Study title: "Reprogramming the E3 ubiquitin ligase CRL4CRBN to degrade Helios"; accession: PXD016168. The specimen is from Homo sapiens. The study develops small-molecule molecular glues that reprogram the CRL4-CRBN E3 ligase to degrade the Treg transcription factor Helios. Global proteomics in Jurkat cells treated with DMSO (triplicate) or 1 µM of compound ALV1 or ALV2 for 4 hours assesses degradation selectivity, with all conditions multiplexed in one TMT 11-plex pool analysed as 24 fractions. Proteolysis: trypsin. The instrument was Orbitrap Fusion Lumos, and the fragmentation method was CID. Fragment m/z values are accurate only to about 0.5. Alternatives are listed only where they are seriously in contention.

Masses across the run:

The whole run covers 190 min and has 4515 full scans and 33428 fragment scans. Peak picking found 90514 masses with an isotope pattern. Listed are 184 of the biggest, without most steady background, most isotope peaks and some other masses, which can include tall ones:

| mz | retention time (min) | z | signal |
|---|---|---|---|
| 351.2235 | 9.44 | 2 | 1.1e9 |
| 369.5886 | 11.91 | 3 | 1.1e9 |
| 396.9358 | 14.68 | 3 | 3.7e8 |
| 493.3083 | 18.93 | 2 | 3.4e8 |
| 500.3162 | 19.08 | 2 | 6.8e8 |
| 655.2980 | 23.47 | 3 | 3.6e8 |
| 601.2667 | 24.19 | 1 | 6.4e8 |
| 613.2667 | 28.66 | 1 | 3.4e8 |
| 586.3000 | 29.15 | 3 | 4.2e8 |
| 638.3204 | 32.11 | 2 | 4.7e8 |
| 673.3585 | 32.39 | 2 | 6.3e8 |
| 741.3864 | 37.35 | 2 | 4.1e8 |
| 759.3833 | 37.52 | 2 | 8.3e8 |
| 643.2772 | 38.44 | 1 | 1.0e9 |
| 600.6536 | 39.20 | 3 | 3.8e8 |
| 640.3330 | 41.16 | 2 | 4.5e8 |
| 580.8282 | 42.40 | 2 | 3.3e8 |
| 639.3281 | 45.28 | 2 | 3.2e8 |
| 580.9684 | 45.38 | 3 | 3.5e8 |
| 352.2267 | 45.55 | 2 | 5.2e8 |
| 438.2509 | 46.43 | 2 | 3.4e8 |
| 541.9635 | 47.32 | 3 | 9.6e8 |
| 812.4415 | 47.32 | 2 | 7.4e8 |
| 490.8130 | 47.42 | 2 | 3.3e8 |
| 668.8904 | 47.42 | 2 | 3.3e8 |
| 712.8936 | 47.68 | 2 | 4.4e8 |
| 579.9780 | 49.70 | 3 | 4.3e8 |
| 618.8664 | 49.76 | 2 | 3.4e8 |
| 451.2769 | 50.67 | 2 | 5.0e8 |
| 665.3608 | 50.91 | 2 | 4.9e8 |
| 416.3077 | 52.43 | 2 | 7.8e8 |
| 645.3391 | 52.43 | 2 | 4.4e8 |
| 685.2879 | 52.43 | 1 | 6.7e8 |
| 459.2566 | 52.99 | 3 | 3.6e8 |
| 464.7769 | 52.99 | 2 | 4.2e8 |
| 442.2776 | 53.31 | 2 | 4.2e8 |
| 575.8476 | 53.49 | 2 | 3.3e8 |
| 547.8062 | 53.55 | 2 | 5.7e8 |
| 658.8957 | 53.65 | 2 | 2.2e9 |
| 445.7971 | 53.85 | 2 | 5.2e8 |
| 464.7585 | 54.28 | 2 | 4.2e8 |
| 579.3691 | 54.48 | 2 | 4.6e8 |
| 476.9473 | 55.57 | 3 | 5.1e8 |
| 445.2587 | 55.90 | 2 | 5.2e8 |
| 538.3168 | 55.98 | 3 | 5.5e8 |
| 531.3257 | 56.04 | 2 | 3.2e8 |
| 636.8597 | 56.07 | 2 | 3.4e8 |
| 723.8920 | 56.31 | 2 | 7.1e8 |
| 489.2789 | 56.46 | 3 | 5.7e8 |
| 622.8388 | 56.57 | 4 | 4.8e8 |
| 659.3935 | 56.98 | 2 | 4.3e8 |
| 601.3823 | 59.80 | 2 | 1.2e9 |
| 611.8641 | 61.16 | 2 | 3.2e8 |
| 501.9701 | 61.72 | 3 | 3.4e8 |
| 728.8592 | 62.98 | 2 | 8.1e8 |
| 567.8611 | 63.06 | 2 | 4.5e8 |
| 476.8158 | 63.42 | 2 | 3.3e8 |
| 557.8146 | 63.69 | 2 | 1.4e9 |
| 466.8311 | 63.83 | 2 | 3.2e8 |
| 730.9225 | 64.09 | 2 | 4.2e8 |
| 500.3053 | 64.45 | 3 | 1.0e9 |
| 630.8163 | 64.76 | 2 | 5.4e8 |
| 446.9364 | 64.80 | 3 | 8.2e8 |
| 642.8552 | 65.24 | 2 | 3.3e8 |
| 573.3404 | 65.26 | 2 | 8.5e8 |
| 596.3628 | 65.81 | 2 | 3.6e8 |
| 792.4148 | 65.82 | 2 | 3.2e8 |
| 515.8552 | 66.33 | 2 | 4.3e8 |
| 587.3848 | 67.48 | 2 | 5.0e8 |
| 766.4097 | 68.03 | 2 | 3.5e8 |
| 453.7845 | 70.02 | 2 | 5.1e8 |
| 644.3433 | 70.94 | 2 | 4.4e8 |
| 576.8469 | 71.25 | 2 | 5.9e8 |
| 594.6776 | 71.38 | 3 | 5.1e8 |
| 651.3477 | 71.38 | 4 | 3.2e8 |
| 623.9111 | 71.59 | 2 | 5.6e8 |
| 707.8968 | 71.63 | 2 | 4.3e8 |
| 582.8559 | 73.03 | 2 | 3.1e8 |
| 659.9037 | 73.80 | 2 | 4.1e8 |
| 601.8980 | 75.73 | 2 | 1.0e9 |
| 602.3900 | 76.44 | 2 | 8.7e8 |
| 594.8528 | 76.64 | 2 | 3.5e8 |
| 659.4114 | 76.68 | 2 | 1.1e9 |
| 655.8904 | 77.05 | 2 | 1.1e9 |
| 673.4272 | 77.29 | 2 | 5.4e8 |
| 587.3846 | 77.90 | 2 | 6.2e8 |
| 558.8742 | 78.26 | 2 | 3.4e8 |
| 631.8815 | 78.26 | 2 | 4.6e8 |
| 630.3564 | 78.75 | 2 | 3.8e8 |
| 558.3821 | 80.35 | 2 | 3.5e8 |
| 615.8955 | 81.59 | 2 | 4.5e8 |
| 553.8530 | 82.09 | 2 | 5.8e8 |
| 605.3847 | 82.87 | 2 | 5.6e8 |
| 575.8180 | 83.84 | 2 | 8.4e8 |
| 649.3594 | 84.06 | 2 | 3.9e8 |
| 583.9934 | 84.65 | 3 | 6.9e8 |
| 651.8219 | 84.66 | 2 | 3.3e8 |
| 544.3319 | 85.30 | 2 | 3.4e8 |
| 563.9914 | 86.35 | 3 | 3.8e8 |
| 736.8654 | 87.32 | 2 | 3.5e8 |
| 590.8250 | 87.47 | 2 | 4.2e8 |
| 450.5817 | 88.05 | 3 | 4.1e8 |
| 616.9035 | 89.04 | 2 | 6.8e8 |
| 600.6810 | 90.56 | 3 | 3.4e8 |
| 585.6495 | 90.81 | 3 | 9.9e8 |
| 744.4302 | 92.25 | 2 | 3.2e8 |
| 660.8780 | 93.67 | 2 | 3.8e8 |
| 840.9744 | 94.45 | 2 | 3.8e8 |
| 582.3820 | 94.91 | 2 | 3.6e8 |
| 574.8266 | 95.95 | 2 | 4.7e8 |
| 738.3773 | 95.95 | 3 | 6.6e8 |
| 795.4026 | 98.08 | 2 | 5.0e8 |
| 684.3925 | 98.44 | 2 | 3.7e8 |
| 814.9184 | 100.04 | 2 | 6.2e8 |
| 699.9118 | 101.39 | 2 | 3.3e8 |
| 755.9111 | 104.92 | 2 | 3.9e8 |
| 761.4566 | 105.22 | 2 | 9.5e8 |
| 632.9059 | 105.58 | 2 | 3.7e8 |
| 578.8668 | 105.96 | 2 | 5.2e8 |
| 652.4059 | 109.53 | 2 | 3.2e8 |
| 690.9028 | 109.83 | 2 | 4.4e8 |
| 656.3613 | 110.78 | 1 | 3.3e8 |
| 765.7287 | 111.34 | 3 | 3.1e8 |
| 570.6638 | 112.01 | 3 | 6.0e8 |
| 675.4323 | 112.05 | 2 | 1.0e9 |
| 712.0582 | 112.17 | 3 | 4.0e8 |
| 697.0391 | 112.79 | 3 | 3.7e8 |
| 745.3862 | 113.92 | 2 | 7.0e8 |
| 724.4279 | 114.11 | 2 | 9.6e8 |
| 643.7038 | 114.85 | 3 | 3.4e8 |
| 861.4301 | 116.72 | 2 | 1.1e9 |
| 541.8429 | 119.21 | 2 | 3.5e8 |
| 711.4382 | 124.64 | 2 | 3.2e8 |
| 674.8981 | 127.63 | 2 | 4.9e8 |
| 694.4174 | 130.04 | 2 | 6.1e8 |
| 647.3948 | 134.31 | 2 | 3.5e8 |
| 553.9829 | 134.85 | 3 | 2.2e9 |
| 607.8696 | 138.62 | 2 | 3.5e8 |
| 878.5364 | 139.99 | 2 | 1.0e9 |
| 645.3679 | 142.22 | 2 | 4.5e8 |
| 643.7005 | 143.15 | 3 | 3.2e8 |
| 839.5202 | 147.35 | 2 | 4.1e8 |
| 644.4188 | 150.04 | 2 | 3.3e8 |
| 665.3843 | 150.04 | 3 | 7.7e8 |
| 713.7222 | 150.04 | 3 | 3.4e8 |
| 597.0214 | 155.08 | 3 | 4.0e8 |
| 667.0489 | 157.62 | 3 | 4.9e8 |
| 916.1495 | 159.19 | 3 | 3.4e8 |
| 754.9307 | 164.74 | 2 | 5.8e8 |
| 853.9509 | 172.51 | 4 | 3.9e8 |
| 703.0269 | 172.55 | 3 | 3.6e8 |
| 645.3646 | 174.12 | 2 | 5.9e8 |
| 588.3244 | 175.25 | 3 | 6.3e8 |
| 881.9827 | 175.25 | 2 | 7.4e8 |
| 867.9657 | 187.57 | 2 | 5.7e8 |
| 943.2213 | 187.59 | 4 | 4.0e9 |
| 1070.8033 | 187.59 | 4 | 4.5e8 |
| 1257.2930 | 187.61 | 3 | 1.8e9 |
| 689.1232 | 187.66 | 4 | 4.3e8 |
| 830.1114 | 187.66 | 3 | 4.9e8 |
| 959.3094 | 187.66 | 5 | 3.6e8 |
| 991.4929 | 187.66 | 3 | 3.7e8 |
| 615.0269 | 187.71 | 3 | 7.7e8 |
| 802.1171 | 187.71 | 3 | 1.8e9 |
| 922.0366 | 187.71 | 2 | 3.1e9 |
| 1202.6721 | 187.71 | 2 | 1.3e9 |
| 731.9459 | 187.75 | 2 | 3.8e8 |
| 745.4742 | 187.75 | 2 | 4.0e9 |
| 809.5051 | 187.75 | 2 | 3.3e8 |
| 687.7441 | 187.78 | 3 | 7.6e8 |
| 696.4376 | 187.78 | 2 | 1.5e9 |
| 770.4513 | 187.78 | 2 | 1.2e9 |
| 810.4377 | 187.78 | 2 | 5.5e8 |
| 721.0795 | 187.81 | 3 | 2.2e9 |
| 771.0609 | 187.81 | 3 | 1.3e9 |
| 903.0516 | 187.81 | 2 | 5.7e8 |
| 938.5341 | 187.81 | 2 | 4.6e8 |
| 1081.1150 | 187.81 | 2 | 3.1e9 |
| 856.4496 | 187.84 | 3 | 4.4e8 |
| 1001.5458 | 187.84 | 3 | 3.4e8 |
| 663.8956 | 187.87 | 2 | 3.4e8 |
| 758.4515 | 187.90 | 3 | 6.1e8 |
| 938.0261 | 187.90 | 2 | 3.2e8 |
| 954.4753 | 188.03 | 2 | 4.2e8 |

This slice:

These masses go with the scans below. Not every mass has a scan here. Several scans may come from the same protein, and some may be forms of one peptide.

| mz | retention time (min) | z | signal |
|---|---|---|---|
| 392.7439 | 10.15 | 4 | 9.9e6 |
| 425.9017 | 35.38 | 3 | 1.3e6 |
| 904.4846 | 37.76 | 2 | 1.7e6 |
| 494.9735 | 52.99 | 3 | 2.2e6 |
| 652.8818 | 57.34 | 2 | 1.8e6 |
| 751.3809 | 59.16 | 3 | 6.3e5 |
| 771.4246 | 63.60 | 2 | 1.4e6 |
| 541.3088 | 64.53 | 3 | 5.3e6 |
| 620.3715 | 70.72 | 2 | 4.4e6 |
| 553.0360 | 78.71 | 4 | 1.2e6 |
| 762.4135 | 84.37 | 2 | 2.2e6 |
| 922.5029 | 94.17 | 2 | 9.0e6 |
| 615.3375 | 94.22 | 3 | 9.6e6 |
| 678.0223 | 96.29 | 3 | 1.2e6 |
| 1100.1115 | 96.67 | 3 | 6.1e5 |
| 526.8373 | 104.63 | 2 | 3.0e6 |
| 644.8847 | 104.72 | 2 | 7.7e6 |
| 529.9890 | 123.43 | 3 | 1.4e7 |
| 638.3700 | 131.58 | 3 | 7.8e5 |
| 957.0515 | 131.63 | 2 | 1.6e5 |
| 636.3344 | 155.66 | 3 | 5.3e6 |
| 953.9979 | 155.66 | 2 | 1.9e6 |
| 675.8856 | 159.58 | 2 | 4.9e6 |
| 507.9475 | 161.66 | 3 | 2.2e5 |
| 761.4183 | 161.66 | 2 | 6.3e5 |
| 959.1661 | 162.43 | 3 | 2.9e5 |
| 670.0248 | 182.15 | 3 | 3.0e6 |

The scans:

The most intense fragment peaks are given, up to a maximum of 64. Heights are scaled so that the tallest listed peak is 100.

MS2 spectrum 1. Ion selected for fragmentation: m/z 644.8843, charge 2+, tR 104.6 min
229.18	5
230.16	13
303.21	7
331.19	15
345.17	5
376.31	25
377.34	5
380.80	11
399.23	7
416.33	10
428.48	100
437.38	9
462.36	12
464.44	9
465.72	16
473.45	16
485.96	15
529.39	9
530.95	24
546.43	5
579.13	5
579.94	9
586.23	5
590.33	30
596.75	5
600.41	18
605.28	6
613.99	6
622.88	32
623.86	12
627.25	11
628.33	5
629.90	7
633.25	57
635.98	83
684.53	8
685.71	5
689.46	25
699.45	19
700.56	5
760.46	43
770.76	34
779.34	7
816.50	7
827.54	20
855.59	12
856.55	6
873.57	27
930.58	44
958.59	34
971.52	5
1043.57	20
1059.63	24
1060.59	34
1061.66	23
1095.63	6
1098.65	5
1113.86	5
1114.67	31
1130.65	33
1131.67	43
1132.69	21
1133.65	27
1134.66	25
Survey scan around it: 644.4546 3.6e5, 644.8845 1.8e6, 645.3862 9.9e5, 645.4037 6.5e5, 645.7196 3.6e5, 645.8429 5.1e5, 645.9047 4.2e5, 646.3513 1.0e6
What each peak is:
  635.98 precursor-H2O 2+
  930.58 b7
  760.46 b5
  958.59 y9
  1114.67 b9
  590.33 b3
  873.57 b6
  689.46 b4
  827.54 y8
  1043.57 b8
  699.45 y7
  600.41 y6
  331.19 b1
  462.36 b2
  855.59 b6-H2O
  416.33 y4
  529.39 y5
  399.23 y4-NH3
  303.21 a1
  229.18 y2-NH3
  700.56 y7 isotope
Hits:
1. [TMT6plex]-TMQVALGLAR [secure, 99%]
Source protein: Transforming growth factor-beta receptor-associated protein 1 (TGFBRAP1, Q8WUH2)

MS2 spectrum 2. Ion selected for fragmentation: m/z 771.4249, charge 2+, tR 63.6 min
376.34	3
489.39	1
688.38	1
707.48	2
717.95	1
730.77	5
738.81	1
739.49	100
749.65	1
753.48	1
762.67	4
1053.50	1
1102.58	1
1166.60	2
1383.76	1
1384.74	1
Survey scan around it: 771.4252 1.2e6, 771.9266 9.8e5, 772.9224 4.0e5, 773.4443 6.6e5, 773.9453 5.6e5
What each peak is:
  762.67 precursor-H2O 2+
  376.34 y1
  1166.60 b8
  688.38 b4
  489.39 y2
  1053.50 b7
Hits:
1. [TMT6plex]-NTNEM[Oxidation]FAIK[TMT6plex] [probable, 90%]
Source protein: Serine/threonine-protein kinase N2 (PKN2, Q16513)

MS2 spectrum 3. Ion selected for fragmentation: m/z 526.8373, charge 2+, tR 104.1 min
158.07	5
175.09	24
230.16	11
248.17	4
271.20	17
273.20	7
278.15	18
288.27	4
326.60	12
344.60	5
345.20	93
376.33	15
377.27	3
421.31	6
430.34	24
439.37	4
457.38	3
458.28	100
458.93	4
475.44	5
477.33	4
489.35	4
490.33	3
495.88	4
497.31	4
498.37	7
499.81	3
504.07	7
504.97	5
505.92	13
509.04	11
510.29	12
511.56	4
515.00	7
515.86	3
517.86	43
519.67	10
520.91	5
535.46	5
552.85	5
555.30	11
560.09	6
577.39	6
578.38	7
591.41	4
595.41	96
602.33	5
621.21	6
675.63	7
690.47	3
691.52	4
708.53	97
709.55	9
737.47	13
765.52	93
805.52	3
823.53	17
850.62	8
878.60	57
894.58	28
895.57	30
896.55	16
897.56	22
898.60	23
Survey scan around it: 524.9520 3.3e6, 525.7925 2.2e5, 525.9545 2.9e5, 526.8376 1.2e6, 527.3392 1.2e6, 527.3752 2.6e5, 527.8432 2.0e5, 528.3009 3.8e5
What each peak is:
  458.28 b2
  708.53 y6
  595.41 y5
  345.20 b1
  765.52 b5
  878.60 b6
  517.86 precursor-H2O 2+
  430.34 a2
  175.09 y1
  271.20 y2-NH3
  737.47 a5
  555.30 b3
  709.55 y6 isotope
  498.37 y4
  578.38 y5-NH3
  577.39 y5-H2O
  158.07 y1-NH3
  288.27 y2
  691.52 y6-NH3
  690.47 y6-H2O
Hits:
1. [TMT6plex]-DIPPILR [secure, 98%]
Source protein: Integrin alpha-L (ITGAL, P20701)

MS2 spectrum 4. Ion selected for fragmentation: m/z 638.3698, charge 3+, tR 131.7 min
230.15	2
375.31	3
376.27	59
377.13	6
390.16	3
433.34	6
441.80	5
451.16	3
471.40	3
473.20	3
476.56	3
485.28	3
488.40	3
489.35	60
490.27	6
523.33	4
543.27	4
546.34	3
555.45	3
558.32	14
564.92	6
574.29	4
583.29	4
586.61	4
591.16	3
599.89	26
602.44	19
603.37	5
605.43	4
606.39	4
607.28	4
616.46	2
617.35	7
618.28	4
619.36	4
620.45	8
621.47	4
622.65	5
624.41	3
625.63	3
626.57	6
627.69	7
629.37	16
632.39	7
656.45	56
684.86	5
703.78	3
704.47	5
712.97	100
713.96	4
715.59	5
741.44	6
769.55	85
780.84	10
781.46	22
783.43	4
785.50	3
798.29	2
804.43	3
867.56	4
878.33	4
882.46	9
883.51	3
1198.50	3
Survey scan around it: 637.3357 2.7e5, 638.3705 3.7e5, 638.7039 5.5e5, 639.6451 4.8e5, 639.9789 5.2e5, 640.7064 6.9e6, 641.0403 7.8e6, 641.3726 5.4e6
What each peak is:
  712.97 b11 2+
  769.55 b12 2+
  489.35 y2
  376.27 y1
  656.45 b10 2+
  599.89 b9 2+
  602.44 y3
  558.32 b3
  882.46 b6
  490.27 y2 isotope
  377.13 y1 isotope
  603.37 y3 isotope
  441.80 b6 2+
  715.59 y4
  783.43 b5
  485.28 b7 2+
  883.51 b6 isotope
  390.16 b1
  1198.50 b9
Hits:
1. [TMT6plex]-C[Carbamidomethyl]PAPQVSNDLLLK[TMT6plex] [secure, 99%]
Source protein: Trifunctional purine biosynthetic protein adenosine-3 (GART, P22102)

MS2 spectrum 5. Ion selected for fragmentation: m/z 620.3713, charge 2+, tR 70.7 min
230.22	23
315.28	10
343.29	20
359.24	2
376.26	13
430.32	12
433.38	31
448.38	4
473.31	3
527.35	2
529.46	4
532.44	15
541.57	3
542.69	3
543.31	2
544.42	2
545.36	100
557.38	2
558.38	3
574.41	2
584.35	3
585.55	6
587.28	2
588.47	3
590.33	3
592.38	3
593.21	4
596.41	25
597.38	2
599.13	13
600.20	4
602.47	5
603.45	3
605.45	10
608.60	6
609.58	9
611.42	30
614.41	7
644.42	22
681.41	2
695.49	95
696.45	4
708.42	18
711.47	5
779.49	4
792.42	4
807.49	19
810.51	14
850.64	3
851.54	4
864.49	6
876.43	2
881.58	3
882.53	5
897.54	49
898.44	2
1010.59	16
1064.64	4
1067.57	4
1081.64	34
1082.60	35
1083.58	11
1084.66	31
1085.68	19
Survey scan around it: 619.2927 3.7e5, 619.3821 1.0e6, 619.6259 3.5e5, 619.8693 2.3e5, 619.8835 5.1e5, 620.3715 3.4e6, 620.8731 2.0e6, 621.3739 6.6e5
What each peak is:
  545.36 b3
  695.49 y4
  897.54 y6
  433.38 y2
  611.42 precursor-H2O 2+
  343.29 b1
  807.49 b5
  708.42 b4
  532.44 y3
  810.51 y5
  376.26 y1
  430.32 b2
  315.28 a1
  864.49 b6
  696.45 y4 isotope
  779.49 a5
  792.42 y5-H2O
  359.24 y1-NH3
  527.35 b3-H2O
  898.44 y6 isotope
Hits:
1. [TMT6plex]-LSDYVGK[TMT6plex] [probable, 95%]
Source protein: Cilia- and flagella-associated protein 298 (CFAP298, P57076)

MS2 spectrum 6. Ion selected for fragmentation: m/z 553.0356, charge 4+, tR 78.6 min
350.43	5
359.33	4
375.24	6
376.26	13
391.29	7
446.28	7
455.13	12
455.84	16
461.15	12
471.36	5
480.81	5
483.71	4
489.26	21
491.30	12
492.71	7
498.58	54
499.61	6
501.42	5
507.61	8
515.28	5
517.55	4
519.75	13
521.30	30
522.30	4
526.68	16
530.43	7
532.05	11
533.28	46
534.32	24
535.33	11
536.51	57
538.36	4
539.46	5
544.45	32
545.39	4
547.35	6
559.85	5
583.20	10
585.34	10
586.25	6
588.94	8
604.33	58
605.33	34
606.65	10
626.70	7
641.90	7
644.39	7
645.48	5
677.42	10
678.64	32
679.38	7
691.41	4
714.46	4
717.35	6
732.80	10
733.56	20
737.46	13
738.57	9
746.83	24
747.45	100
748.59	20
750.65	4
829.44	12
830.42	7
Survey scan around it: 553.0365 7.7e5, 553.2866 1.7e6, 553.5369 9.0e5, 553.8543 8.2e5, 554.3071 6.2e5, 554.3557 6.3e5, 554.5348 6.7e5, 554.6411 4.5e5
What each peak is:
  604.33 y6
  498.58 b10 3+
  533.28 y5
  678.64 b9 2+
  746.83 b10 2+
  461.15 y12 3+
  829.44 b5
  585.34 b3
  446.28 y4
  830.42 b5 isotope
  375.24 y3
  717.35 y7
  501.42 y9 2+
  515.28 y5-H2O
  471.36 b2
  714.46 b4
Hits:
1. [TMT6plex]-LQNEDEHIFHIASAAER [secure, 99%]
Source protein: BCLAF1 and THRAP3 family member 3 (BCLAF3, A2AJT9)

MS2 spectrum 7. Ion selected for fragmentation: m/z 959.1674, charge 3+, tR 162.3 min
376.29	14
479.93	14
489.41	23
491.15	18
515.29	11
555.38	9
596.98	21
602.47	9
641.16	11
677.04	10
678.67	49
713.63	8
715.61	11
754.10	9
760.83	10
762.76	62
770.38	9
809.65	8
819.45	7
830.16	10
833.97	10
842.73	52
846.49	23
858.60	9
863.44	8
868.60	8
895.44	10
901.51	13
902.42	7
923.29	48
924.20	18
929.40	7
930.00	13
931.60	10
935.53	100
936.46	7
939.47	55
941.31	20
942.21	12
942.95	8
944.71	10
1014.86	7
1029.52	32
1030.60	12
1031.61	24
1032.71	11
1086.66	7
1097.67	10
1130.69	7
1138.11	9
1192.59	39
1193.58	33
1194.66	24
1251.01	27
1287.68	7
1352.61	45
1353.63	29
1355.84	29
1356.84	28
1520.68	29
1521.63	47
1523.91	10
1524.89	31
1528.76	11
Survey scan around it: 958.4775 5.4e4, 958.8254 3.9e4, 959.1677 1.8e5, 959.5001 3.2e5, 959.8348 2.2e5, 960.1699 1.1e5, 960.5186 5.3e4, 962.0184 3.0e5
Compared with scan 4, the neutral mass is about 962.39 Da heavier. Shared peaks include scan 4's y1, y2, y3 and y4. Moved by the same mass, divided by the ion's charge: scan 4's b1 to 1352.61 (b12 here), b3 to 1520.68 (b14 here), b6 2+ to 923.29 (b17 2+ here), b12 2+ to 1251.01 (b23 2+ here).
What each peak is:
  762.76 y12 2+
  842.73 y13 2+
  678.67 y10 2+
  923.29 b17 2+
  1352.61 b12
  1192.59 b11
  1193.58 b11 isotope
  1029.52 b10
  1355.84 y10
  1520.68 b14
  1353.63 b12 isotope
  1356.84 y10 isotope
  1251.01 b23 2+
  1031.61 y7
  489.41 y2
  596.98 b11 2+
  479.93 b9 2+
  376.29 y1
  901.51 b8
  1030.60 b10 isotope
  715.61 y4
  1032.71 y7 isotope
  515.29 b10 2+
  1523.91 y12
  677.04 b12 2+
  944.71 y6
  760.83 b14 2+
  602.47 y3
  770.38 b7
  555.38 b4
  809.65 b15 2+
  1130.69 y8
  902.42 b8 isotope
Hits:
1. [TMT6plex]-GGPNTGGMGAYC[Carbamidomethyl]PAPQVSNDLLLK[TMT6plex] [secure, 99%]
Source protein: Trifunctional purine biosynthetic protein adenosine-3 (GART, P22102)

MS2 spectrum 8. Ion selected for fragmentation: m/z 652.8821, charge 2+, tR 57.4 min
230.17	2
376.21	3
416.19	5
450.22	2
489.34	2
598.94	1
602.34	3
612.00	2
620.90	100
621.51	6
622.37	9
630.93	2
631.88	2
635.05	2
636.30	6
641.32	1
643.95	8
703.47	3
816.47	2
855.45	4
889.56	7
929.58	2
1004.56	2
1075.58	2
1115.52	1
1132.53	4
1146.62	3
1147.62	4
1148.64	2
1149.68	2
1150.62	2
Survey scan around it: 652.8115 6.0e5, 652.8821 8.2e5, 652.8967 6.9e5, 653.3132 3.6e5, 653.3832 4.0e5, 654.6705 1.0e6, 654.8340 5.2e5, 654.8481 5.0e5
What each peak is:
  643.95 precursor-H2O 2+
  889.56 b6
  416.19 y4
  929.58 b7-NH3
  450.22 a2
Hits:
1. [TMT6plex]-TM[Oxidation]QVALGLAR [uncertain, 60%]
2. [TMT6plex]-DAASQNLK[TMT6plex] [outside chance, 5%]
Different peptides fit this precursor.
Source protein: Transforming growth factor-beta receptor-associated protein 1 (TGFBRAP1, Q8WUH2), if the peptide is right

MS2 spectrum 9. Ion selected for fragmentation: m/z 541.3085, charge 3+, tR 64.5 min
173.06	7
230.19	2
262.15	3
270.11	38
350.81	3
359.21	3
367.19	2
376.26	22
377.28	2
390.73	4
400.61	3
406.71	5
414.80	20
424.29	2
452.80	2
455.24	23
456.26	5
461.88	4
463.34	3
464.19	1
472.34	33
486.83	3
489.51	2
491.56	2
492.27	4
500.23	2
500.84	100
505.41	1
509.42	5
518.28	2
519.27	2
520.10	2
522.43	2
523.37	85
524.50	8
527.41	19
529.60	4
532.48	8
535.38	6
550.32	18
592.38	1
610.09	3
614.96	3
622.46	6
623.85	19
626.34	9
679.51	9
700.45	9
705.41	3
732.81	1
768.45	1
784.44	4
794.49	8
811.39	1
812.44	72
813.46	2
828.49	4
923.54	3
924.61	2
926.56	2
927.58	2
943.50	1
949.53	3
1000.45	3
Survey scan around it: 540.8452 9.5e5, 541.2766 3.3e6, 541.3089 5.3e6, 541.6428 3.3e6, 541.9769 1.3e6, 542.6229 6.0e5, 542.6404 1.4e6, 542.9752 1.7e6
What each peak is:
  500.84 b7 2+
  523.37 y2
  472.34 b6 2+
  376.26 y1
  414.80 b5 2+
  623.85 b9 2+
  550.32 b8 2+
  679.51 y4
  700.45 b4
  524.50 y2 isotope
  794.49 y5
  622.46 y3
  509.42 a3
  828.49 b5
  461.88 y6 2+
  1000.45 b7
  350.81 b4 2+
  424.29 b2
  377.28 y1 isotope
  367.19 b1
  943.50 b6
Hits:
1. [TMT6plex]-HGLYQDGVFK[TMT6plex] [secure, 99%]
Source protein: AKT-interacting protein (AKTIP, Q9H8T0)

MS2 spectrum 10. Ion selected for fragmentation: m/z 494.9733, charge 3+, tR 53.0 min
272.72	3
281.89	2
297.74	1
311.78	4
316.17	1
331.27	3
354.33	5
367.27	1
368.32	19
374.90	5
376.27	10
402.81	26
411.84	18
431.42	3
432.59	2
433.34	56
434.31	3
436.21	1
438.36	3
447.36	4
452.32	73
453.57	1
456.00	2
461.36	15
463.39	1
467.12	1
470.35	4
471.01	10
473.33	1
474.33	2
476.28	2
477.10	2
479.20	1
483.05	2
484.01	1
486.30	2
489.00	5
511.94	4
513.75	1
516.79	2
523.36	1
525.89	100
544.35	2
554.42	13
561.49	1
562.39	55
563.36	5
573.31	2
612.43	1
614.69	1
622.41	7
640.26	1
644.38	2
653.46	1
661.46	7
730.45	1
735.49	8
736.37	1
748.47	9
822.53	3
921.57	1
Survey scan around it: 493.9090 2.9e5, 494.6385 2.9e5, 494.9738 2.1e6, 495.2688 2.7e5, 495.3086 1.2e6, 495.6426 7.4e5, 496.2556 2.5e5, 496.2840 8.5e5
What each peak is:
  525.89 b8 2+
  452.32 b7-H2O 2+
  433.34 y2
  562.39 y3
  402.81 b6-H2O 2+
  368.32 b5 2+
  411.84 b6 2+
  461.36 b7 2+
  554.42 b9 2+
  376.27 y1
  748.47 y5
  735.49 b5
  661.46 y4
  622.41 b4
  489.00 precursor-H2O 3+
  563.36 y3 isotope
  374.90 y5 2+
  311.78 b4 2+
  431.42 y6 2+
  438.36 a2
  331.27 y4 2+
  822.53 b6
  434.31 y2 isotope
  736.37 b5 isotope
Hits:
1. [TMT6plex]-HVGVISVEGK[TMT6plex] [secure, 99%]
Source protein: Kelch-like protein 8 (KLHL8, Q9P2G9)

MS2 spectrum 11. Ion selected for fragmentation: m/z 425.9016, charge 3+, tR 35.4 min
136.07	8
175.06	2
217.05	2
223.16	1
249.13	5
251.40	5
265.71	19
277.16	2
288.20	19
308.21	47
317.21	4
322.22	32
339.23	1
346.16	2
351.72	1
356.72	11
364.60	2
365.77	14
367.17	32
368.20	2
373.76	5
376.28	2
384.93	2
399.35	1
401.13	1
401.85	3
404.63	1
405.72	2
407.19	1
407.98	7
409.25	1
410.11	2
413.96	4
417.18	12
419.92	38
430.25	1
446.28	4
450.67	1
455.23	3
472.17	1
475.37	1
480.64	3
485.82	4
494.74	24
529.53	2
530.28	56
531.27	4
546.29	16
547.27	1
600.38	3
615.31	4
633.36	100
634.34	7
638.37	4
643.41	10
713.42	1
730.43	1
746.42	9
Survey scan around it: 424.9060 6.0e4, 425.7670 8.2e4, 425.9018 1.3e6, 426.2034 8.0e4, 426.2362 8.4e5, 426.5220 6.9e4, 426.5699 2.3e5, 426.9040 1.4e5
What each peak is:
  633.36 y5
  530.28 b2
  308.21 y5-H2O 2+
  419.92 precursor-H2O 3+
  367.17 b1
  322.22 b3 2+
  494.74 b6 2+
  265.71 b2 2+
  288.20 y2
  546.29 y4
  365.77 b4 2+
  417.18 y3
  356.72 b4-H2O 2+
  643.41 b3
  746.42 y6
  136.07 imm. Y
  634.34 y5 isotope
  373.76 y6 2+
  485.82 b6-H2O 2+
  317.21 y5 2+
  446.28 y7-H2O 2+
  531.27 b2 isotope
  455.23 y7 2+
  368.20 b1 isotope
  547.27 y4 isotope
  730.43 b4
Hits:
1. [TMT6plex]-HYLSEELR [secure, 99%]
Source protein: 7SK snRNA methylphosphate capping enzyme (MEPCE, Q7L2J0)

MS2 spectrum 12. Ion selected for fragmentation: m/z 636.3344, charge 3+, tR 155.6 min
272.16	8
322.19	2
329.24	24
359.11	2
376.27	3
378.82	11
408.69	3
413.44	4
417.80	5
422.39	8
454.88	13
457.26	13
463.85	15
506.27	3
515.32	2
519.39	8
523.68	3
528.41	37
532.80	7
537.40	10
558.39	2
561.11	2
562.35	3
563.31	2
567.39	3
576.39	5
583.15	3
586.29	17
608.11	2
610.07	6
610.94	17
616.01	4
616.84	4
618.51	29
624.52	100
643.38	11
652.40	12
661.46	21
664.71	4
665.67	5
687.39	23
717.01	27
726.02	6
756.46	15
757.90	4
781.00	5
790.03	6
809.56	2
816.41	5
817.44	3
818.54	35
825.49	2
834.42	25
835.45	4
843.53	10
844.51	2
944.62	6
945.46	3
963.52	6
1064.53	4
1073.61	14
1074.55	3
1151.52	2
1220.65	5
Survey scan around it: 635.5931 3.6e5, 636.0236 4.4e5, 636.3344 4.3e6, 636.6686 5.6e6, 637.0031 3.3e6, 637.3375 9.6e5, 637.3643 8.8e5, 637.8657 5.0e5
What each peak is:
  528.41 b7-H2O 2+
  818.54 b12 2+
  717.01 b10-H2O 2+
  834.42 y7
  329.24 y3 or b1
  687.39 y6
  661.46 b9 2+
  610.94 b8 2+
  586.29 y5
  756.46 b4
  1073.61 b7
  457.26 y4
  652.40 b9-H2O 2+
  643.38 b3
  378.82 b4 2+
  537.40 b7 2+
  843.53 b5
  422.39 b5 2+
  272.16 y2
  532.80 y9 2+
  726.02 b10 2+
  963.52 y8
  944.62 b6
  1220.65 b8
  417.80 y7 2+
  816.41 y7-H2O
  576.39 y10 2+
  835.45 y7 isotope
  1064.53 y9
  817.44 y7-H2O isotope
  1074.55 b7 isotope
  515.32 b2
  809.56 b12-H2O 2+
  825.49 b5-H2O
  844.51 b5 isotope
  1151.52 y10
Hits:
1. [TMT6plex]-VWQLSTEFTEQGPR [secure, 99%]
Source protein: Cytoplasmic dynein 2 intermediate chain 2 (DYNC2I2, Q96EX3)

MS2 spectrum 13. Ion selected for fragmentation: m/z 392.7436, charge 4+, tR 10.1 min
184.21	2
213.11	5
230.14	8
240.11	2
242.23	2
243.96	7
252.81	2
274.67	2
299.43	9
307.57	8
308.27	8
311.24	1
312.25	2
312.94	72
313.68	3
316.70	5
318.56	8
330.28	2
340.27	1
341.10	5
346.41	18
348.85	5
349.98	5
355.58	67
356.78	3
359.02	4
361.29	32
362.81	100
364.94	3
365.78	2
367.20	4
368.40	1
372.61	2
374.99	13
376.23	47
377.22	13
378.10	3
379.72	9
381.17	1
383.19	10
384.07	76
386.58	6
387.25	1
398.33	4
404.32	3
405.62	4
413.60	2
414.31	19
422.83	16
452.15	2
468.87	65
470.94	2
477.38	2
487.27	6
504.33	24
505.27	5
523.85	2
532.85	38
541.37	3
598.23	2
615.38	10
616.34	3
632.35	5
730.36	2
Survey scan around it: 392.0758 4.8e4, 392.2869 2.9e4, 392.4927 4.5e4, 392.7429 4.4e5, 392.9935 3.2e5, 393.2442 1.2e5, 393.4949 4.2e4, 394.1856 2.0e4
What each peak is: none made
Hits: unassigned

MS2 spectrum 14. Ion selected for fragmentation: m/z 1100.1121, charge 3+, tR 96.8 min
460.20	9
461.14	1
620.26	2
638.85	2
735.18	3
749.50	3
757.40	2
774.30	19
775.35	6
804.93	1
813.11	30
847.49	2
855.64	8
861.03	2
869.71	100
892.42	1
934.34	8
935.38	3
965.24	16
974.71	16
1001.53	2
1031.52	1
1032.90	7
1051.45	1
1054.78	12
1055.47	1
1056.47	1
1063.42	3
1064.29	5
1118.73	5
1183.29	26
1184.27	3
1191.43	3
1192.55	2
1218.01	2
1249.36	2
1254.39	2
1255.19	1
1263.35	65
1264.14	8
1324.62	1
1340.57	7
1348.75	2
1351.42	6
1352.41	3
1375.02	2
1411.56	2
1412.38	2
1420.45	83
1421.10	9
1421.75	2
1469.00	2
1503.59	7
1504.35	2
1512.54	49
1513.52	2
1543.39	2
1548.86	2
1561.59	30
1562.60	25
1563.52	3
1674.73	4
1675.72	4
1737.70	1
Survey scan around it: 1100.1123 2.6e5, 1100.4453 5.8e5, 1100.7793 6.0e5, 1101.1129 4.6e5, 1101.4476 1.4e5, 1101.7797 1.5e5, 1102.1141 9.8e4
What each peak is:
  869.71 b12 2+
  1420.45 b21 2+
  1263.35 b18 2+
  1512.54 b23 2+
  813.11 b11 2+
  1561.59 y13
  1183.29 b17 2+
  1562.60 y13 isotope
  774.30 y7
  974.71 b14 2+
  1054.78 b15 2+
  460.20 y4
  934.34 y8
  775.35 y7 isotope
  1351.42 y11
  1118.73 b16 2+
  1675.72 y14 isotope
  1674.73 y14
  1352.41 y11 isotope
  935.38 y8 isotope
  1191.43 y10
  1063.42 y9
  1192.55 y10 isotope
  1348.75 y22 2+
  620.26 y5
  1737.70 b12
  892.42 b5
  461.14 y4 isotope
Hits:
1. [TMT6plex]-C[Carbamidomethyl]NVC[Carbamidomethyl]EC[Carbamidomethyl]HSGYQLPLC[Carbamidomethyl]QEC[Carbamidomethyl]PGC[Carbamidomethyl]PSPC[Carbamidomethyl] [secure, 99%]
Source protein: Integrin beta-2 (ITGB2, P05107)

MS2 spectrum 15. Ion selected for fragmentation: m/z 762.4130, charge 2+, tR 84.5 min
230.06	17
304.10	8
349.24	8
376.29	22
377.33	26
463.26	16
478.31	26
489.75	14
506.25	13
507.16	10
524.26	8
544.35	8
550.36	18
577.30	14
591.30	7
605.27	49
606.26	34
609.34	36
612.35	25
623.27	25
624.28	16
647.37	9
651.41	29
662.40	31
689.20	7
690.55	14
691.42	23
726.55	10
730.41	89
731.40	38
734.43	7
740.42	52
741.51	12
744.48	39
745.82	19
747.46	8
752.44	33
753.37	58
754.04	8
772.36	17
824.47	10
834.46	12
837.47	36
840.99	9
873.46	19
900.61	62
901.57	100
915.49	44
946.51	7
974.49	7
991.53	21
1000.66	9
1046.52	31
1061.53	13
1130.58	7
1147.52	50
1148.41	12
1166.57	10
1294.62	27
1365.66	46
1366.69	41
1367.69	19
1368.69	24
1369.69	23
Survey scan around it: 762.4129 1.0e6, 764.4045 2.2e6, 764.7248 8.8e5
What each peak is:
  753.37 precursor-H2O 2+
  1147.52 y8
  915.49 y6
  609.34 b3
  752.44 y5
  1046.52 y7
  651.41 y4
  478.31 b2
  377.33 b1
  376.29 y1
  873.46 b5
  550.36 y3
  772.36 b4
  463.26 y2
  1061.53 b7
  1148.41 y8 isotope
  349.24 a1
  524.26 y7 2+
  946.51 a6
  734.43 y5-H2O
  591.30 b3-H2O
  974.49 b6
Hits:
1. [TMT6plex]-FTMYTTSSK[TMT6plex] [secure, 99%]
Source protein: C-myc promoter-binding protein (DENND4A, Q7Z401)

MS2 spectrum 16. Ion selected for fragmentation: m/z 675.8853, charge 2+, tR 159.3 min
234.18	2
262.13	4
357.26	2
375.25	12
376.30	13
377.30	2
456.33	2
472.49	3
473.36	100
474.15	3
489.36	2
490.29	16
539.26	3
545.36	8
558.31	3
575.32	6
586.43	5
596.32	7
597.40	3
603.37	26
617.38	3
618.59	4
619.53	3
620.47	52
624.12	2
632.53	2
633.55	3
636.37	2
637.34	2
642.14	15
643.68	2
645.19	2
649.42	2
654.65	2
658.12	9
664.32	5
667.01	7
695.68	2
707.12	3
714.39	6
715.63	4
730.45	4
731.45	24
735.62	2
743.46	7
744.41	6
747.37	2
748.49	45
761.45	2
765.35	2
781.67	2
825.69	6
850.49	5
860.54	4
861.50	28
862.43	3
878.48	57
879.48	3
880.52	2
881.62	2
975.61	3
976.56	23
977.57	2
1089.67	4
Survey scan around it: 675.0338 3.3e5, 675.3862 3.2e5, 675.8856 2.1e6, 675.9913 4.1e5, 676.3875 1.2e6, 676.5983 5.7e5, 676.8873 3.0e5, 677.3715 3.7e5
What each peak is:
  473.36 y2
  878.48 b7
  620.47 y3
  748.49 y4
  861.50 y5
  603.37 b5
  731.45 b6
  976.56 y6
  490.29 b4
  376.30 y1
  375.25 b3
  545.36 y7 2+
  667.01 precursor-H2O 2+
  714.39 b6-NH3
  575.32 a5
  850.49 a7
  860.54 b7-H2O
  730.45 y4-H2O
  1089.67 y7
  262.13 b2
  879.48 b7 isotope
  862.43 y5 isotope
  975.61 b8
  234.18 a2
  357.26 b3-H2O
  377.30 y1 isotope
  977.57 y6 isotope
Hits:
1. NFIDIQFPK[TMT6plex] [secure, 99%]
Source protein: GRB2-related adapter protein 2 (GRAP2, O75791)

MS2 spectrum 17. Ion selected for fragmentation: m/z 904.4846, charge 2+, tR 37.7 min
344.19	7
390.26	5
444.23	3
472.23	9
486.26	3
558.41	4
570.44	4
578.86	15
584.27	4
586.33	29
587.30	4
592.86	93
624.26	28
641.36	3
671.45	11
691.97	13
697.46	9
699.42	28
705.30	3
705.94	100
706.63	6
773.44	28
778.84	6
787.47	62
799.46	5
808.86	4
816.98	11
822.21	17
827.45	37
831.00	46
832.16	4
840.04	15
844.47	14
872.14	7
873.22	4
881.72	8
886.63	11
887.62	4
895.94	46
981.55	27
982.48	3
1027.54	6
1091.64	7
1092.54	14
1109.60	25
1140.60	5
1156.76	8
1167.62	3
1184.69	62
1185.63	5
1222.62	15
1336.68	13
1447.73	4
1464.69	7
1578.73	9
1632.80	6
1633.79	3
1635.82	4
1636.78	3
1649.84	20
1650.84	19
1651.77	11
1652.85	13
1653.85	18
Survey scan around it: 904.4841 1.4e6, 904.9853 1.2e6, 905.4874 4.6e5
What each peak is:
  705.94 b8 2+
  592.86 b6 2+
  787.47 b9 2+
  1184.69 b6
  895.94 precursor-H2O 2+
  831.00 b10 2+
  827.45 b5
  586.33 b3
  699.42 b4
  624.26 y5
  981.55 y6
  1109.60 y7
  1222.62 y8
  1092.54 y7-NH3
  1336.68 y9
  671.45 a4
  472.23 b2
  1156.76 a6
  1464.69 y10
  1091.64 y7-H2O
  344.19 b1
  1185.63 b6 isotope
  799.46 a5
  558.41 a3
  1447.73 y10-NH3
  587.30 b3 isotope
  982.48 y6 isotope
  1167.62 b6-NH3
  641.36 b7 2+
  444.23 a2
Hits:
1. [TMT6plex]-NQNIQK[TMT6plex]PEYSE [secure, 99%]
Source protein: Mitochondrial genome maintenance exonuclease 1 (MGME1, Q9BQP7)

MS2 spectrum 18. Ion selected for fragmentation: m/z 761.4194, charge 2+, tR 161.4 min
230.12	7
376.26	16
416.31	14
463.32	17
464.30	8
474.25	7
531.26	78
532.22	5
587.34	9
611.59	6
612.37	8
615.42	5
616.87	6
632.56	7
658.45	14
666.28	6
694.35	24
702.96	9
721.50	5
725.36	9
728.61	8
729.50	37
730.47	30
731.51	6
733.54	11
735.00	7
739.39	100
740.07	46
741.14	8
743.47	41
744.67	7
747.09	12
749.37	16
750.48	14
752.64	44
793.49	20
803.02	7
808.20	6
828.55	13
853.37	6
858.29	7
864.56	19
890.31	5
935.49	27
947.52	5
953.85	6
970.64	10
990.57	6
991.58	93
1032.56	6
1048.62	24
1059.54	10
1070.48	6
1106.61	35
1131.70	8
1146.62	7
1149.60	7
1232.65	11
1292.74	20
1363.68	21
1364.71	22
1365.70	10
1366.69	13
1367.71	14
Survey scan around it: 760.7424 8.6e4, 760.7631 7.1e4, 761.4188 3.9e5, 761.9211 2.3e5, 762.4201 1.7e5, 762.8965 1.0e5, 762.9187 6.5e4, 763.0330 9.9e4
What each peak is:
  991.58 y9
  531.26 b2
  752.64 precursor-H2O 2+
  729.50 y7
  1106.61 y10
  935.49 b6
  694.35 b3
  1048.62 b7
  793.49 b4
  864.56 b5
  416.31 b1
  658.45 y6
  828.55 y8
  1232.65 b9-H2O
  587.34 y5
  1131.70 b8-H2O
  1149.60 b8
  474.25 y4
  666.28 a3
  532.22 b2 isotope
Hits:
1. [TMT6plex]-WDYVAALTTPR [secure, 99%]
Source protein: Kelch-like protein 8 (KLHL8, Q9P2G9)

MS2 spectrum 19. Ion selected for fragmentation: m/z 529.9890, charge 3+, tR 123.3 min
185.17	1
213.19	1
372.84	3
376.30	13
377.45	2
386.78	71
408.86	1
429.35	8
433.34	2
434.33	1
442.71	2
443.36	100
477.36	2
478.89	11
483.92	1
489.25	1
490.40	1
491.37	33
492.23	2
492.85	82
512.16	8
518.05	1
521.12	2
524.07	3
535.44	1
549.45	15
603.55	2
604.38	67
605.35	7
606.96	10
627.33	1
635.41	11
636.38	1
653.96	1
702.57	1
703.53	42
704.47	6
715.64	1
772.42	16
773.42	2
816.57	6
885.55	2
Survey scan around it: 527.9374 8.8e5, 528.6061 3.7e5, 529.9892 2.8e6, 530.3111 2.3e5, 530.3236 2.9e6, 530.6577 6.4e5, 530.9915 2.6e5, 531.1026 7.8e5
What each peak is:
  443.36 b5 2+
  492.85 b6 2+
  386.78 b4 2+
  604.38 y3
  703.53 y4
  491.37 y2
  772.42 b4
  549.45 b7 2+
  376.30 y1
  635.41 b3
  606.96 b8 2+
  605.35 y3 isotope
  704.47 y4 isotope
  816.57 y5
  524.07 precursor-H2O 3+
  492.23 y2 isotope
  773.42 b4 isotope
  477.36 y6 2+
  885.55 b5
  377.45 y1 isotope
  636.38 b3 isotope
Hits:
1. [TMT6plex]-YLEHLVIDK[TMT6plex] [secure, 99%]
Source protein: Transforming growth factor-beta receptor-associated protein 1 (TGFBRAP1, Q8WUH2)

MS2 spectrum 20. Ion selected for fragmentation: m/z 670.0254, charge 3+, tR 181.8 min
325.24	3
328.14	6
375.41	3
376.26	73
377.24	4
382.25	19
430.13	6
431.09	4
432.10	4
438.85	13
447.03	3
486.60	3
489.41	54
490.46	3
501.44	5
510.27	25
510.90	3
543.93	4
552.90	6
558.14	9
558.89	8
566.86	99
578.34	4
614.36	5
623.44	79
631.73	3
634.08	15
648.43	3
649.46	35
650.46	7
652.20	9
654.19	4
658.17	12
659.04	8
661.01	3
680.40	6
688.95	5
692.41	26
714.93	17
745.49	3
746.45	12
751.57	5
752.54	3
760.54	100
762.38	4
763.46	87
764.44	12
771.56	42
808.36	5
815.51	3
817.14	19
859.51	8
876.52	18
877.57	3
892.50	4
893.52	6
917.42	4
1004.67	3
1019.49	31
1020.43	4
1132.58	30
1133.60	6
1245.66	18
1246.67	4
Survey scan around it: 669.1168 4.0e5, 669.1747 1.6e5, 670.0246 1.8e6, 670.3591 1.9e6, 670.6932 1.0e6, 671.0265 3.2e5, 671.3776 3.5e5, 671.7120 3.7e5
What each peak is:
  760.54 b11 2+
  566.86 b8 2+
  763.46 y4
  623.44 b9 2+
  376.26 y1
  489.41 y2
  649.46 y3
  1019.49 b7
  1132.58 b8
  692.41 b4
  510.27 b7 2+
  817.14 b12 2+
  382.25 y4 2+
  876.52 y5
  1245.66 b9
  438.85 y5 2+
  764.44 y4 isotope
  746.45 y4-NH3
  859.51 y5-NH3
  650.46 y3 isotope
  552.90 y7 2+
  1133.60 b8 isotope
  680.40 b10 2+
  614.36 b9-H2O 2+
  578.34 b3
  1020.43 b7 isotope
  1246.67 b9 isotope
  377.24 y1 isotope
  490.46 y2 isotope
  745.49 y4-H2O
  877.57 y5 isotope
  325.24 y3 2+
Hits:
1. [TMT6plex]-NSFNPDDIINC[Carbamidomethyl]LK[TMT6plex] [secure, 99%]
Source protein: Transforming growth factor-beta receptor-associated protein 1 (TGFBRAP1, Q8WUH2)

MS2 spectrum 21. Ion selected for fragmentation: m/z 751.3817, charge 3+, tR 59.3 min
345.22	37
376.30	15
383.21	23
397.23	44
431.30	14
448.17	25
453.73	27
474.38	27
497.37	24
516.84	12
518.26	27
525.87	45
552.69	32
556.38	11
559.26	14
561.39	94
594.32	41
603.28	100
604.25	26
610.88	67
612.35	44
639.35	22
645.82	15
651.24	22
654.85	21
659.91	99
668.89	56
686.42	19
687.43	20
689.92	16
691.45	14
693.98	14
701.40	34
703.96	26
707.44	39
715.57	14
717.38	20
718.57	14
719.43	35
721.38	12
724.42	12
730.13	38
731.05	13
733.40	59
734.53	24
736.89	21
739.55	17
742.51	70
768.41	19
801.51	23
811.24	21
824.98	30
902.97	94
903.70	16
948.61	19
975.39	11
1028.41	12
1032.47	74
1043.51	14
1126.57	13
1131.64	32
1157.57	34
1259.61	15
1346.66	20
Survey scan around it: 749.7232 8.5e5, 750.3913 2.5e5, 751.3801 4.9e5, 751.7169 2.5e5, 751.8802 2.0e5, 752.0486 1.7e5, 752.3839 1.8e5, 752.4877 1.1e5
What each peak is:
  603.28 y18 3+
  902.97 b16 2+
  561.39 b10 2+
  1032.47 y9
  610.88 b11 2+
  525.87 b9 2+
  397.23 b6 2+
  707.44 b19 3+
  730.13 y14 2+
  1131.64 y10
  824.98 b15 2+
  453.73 b7 2+
  474.38 a3
  703.96 b13 2+
  448.17 y4
  497.37 b8 2+
  639.35 b12 2+ or b5-NH3
  1346.66 y13
  717.38 y6
  768.41 b14 2+
  1259.61 y12
  559.26 b4
  516.84 y9 2+ or b9-H2O 2+
  975.39 y8
Hits:
1. [TMT6plex]-SQGGPHLSGAVGEEIRPSMN [secure, 99%]
Source protein: GRB2-related adapter protein 2 (GRAP2, O75791)

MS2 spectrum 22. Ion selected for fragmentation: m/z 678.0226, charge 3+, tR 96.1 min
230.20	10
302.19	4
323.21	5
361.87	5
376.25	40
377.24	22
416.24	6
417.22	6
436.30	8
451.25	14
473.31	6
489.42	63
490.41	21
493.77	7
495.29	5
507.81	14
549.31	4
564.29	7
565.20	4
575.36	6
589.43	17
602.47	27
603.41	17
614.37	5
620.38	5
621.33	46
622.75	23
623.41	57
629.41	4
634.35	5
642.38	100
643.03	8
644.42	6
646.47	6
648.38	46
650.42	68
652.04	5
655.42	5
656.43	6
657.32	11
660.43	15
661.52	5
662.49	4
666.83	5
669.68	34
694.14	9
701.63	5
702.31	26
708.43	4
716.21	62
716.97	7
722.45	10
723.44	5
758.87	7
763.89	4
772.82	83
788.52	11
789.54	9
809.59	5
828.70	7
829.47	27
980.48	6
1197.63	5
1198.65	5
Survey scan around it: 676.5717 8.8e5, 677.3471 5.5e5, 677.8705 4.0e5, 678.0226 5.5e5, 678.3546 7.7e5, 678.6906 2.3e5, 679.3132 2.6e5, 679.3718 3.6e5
What each peak is:
  772.82 b10 2+
  489.42 y2
  716.21 b9 2+
  623.41 b3
  376.25 y1
  602.47 y3
  622.75 b8 2+
  490.41 y2 isotope
  788.52 y4
  722.45 b4
  361.87 b4 2+
  809.59 b5
  495.29 b2
  723.44 b4 isotope
Hits:
1. [TMT6plex]-QHQVSC[Carbamidomethyl]C[Carbamidomethyl]DWLLK[TMT6plex] [secure, 99%]
Source protein: Synaptojanin-2 (SYNJ2, O15056)

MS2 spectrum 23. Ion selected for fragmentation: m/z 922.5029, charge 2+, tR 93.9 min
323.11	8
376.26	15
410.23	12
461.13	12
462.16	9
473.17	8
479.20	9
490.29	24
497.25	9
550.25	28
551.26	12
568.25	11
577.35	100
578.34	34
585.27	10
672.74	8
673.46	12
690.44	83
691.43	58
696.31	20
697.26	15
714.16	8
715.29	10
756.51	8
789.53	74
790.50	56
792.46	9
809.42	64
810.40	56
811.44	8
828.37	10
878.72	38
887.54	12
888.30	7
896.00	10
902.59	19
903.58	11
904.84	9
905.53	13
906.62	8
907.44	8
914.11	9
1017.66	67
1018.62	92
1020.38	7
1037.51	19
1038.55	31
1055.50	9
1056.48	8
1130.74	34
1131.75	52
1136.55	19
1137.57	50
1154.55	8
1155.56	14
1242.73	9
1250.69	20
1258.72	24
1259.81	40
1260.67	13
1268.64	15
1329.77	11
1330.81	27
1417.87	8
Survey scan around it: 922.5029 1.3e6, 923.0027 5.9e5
What each peak is:
  577.35 y3
  690.44 y4
  789.53 y5
  1017.66 y7
  809.42 y13 2+ or b8-H2O
  1137.57 b11-NH3
  578.34 y3 isotope
  1130.74 y8
  490.29 y2
  1258.72 y9
  1250.69 b12-NH3
  696.31 b7-H2O
  902.59 y6
  1037.51 b10-H2O
  1136.55 b11-H2O
  376.26 y1
  673.46 y4-NH3
  410.23 b4-H2O
  903.58 y6 isotope
  568.25 b6-H2O
  1329.77 y10
  497.25 b5-H2O
  1055.50 b10
  323.11 b3-H2O
  1154.55 b11
  714.16 b7
Hits:
1. EPNSSAQIDIVISNK[TMT6plex] [secure, 99%]
Source protein: Trifunctional purine biosynthetic protein adenosine-3 (GART, P22102)

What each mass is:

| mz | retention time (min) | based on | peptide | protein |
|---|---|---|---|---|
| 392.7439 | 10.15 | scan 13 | unknown | - |
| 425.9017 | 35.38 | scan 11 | [TMT6plex]-HYLSEELR | MEPCE |
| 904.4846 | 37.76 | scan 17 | [TMT6plex]-NQNIQK[TMT6plex]PEYSE | MGME1 |
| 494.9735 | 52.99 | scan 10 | [TMT6plex]-HVGVISVEGK[TMT6plex] | KLHL8 |
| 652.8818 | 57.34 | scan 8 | [TMT6plex]-TM[Oxidation]QVALGLAR (uncertain) | TGFBRAP1, if the peptide is right |
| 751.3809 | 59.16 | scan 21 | [TMT6plex]-SQGGPHLSGAVGEEIRPSMN | GRAP2 |
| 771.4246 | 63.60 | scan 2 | [TMT6plex]-NTNEM[Oxidation]FAIK[TMT6plex] | PKN2 |
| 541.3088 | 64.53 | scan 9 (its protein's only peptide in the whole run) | [TMT6plex]-HGLYQDGVFK[TMT6plex] | AKTIP (rests on one peptide) |
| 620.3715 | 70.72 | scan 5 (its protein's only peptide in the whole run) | [TMT6plex]-LSDYVGK[TMT6plex] | CFAP298 (rests on one peptide) |
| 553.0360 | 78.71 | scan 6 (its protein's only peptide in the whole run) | [TMT6plex]-LQNEDEHIFHIASAAER | BCLAF3 (rests on one peptide) |
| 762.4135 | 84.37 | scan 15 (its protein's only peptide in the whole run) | [TMT6plex]-FTMYTTSSK[TMT6plex] | DENND4A (rests on one peptide) |
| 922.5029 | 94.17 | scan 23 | EPNSSAQIDIVISNK[TMT6plex] | GART |
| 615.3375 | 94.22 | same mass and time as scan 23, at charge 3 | EPNSSAQIDIVISNK[TMT6plex] | GART |
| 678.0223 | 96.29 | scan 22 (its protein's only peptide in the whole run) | [TMT6plex]-QHQVSC[Carbamidomethyl]C[Carbamidomethyl]DWLLK[TMT6plex] | SYNJ2 (rests on one peptide) |
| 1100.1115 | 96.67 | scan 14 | [TMT6plex]-C[Carbamidomethyl]NVC[Carbamidomethyl]EC[Carbamidomethyl]HSGYQLPLC[Carbamidomethyl]QEC[Carbamidomethyl]PGC[Carbamidomethyl]PSPC[Carbamidomethyl] | ITGB2 |
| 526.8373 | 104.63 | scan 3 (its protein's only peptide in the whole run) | [TMT6plex]-DIPPILR | ITGAL (rests on one peptide) |
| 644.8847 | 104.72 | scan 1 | [TMT6plex]-TMQVALGLAR | TGFBRAP1 |
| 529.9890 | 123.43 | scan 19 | [TMT6plex]-YLEHLVIDK[TMT6plex] | TGFBRAP1 |
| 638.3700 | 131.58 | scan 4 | [TMT6plex]-C[Carbamidomethyl]PAPQVSNDLLLK[TMT6plex] | GART |
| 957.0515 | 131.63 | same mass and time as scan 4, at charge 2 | [TMT6plex]-C[Carbamidomethyl]PAPQVSNDLLLK[TMT6plex] | GART |
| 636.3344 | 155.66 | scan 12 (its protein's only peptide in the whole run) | [TMT6plex]-VWQLSTEFTEQGPR | DYNC2I2 (rests on one peptide) |
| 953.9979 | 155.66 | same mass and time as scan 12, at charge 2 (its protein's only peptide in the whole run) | [TMT6plex]-VWQLSTEFTEQGPR | DYNC2I2 (rests on one peptide) |
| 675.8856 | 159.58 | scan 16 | NFIDIQFPK[TMT6plex] | GRAP2 |
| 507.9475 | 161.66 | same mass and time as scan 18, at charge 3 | [TMT6plex]-WDYVAALTTPR | KLHL8 |
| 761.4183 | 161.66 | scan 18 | [TMT6plex]-WDYVAALTTPR | KLHL8 |
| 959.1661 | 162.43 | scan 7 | [TMT6plex]-GGPNTGGMGAYC[Carbamidomethyl]PAPQVSNDLLLK[TMT6plex] | GART |
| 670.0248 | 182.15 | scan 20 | [TMT6plex]-NSFNPDDIINC[Carbamidomethyl]LK[TMT6plex] | TGFBRAP1 |

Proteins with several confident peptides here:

- Scans 1, 19 and 20: 3 peptides of Transforming growth factor-beta receptor-associated protein 1 (TGFBRAP1, Q8WUH2). These scans cover residues 572-584, 593-601 and 783-792 of its 860 residues. Scan 8 may belong here too.
- Scans 4, 7 and 23: 3 peptides of Trifunctional purine biosynthetic protein adenosine-3 (GART, P22102). These scans cover residues 226-249 and 830-844 of its 1010 residues.
- Scans 10 and 18: 2 peptides of Kelch-like protein 8 (KLHL8, Q9P2G9). These scans cover residues 358-367 and 534-544 of its 620 residues.
- Scans 16 and 21: 2 peptides of GRB2-related adapter protein 2 (GRAP2, O75791). These scans cover residues 49-57 and 164-183 of its 330 residues.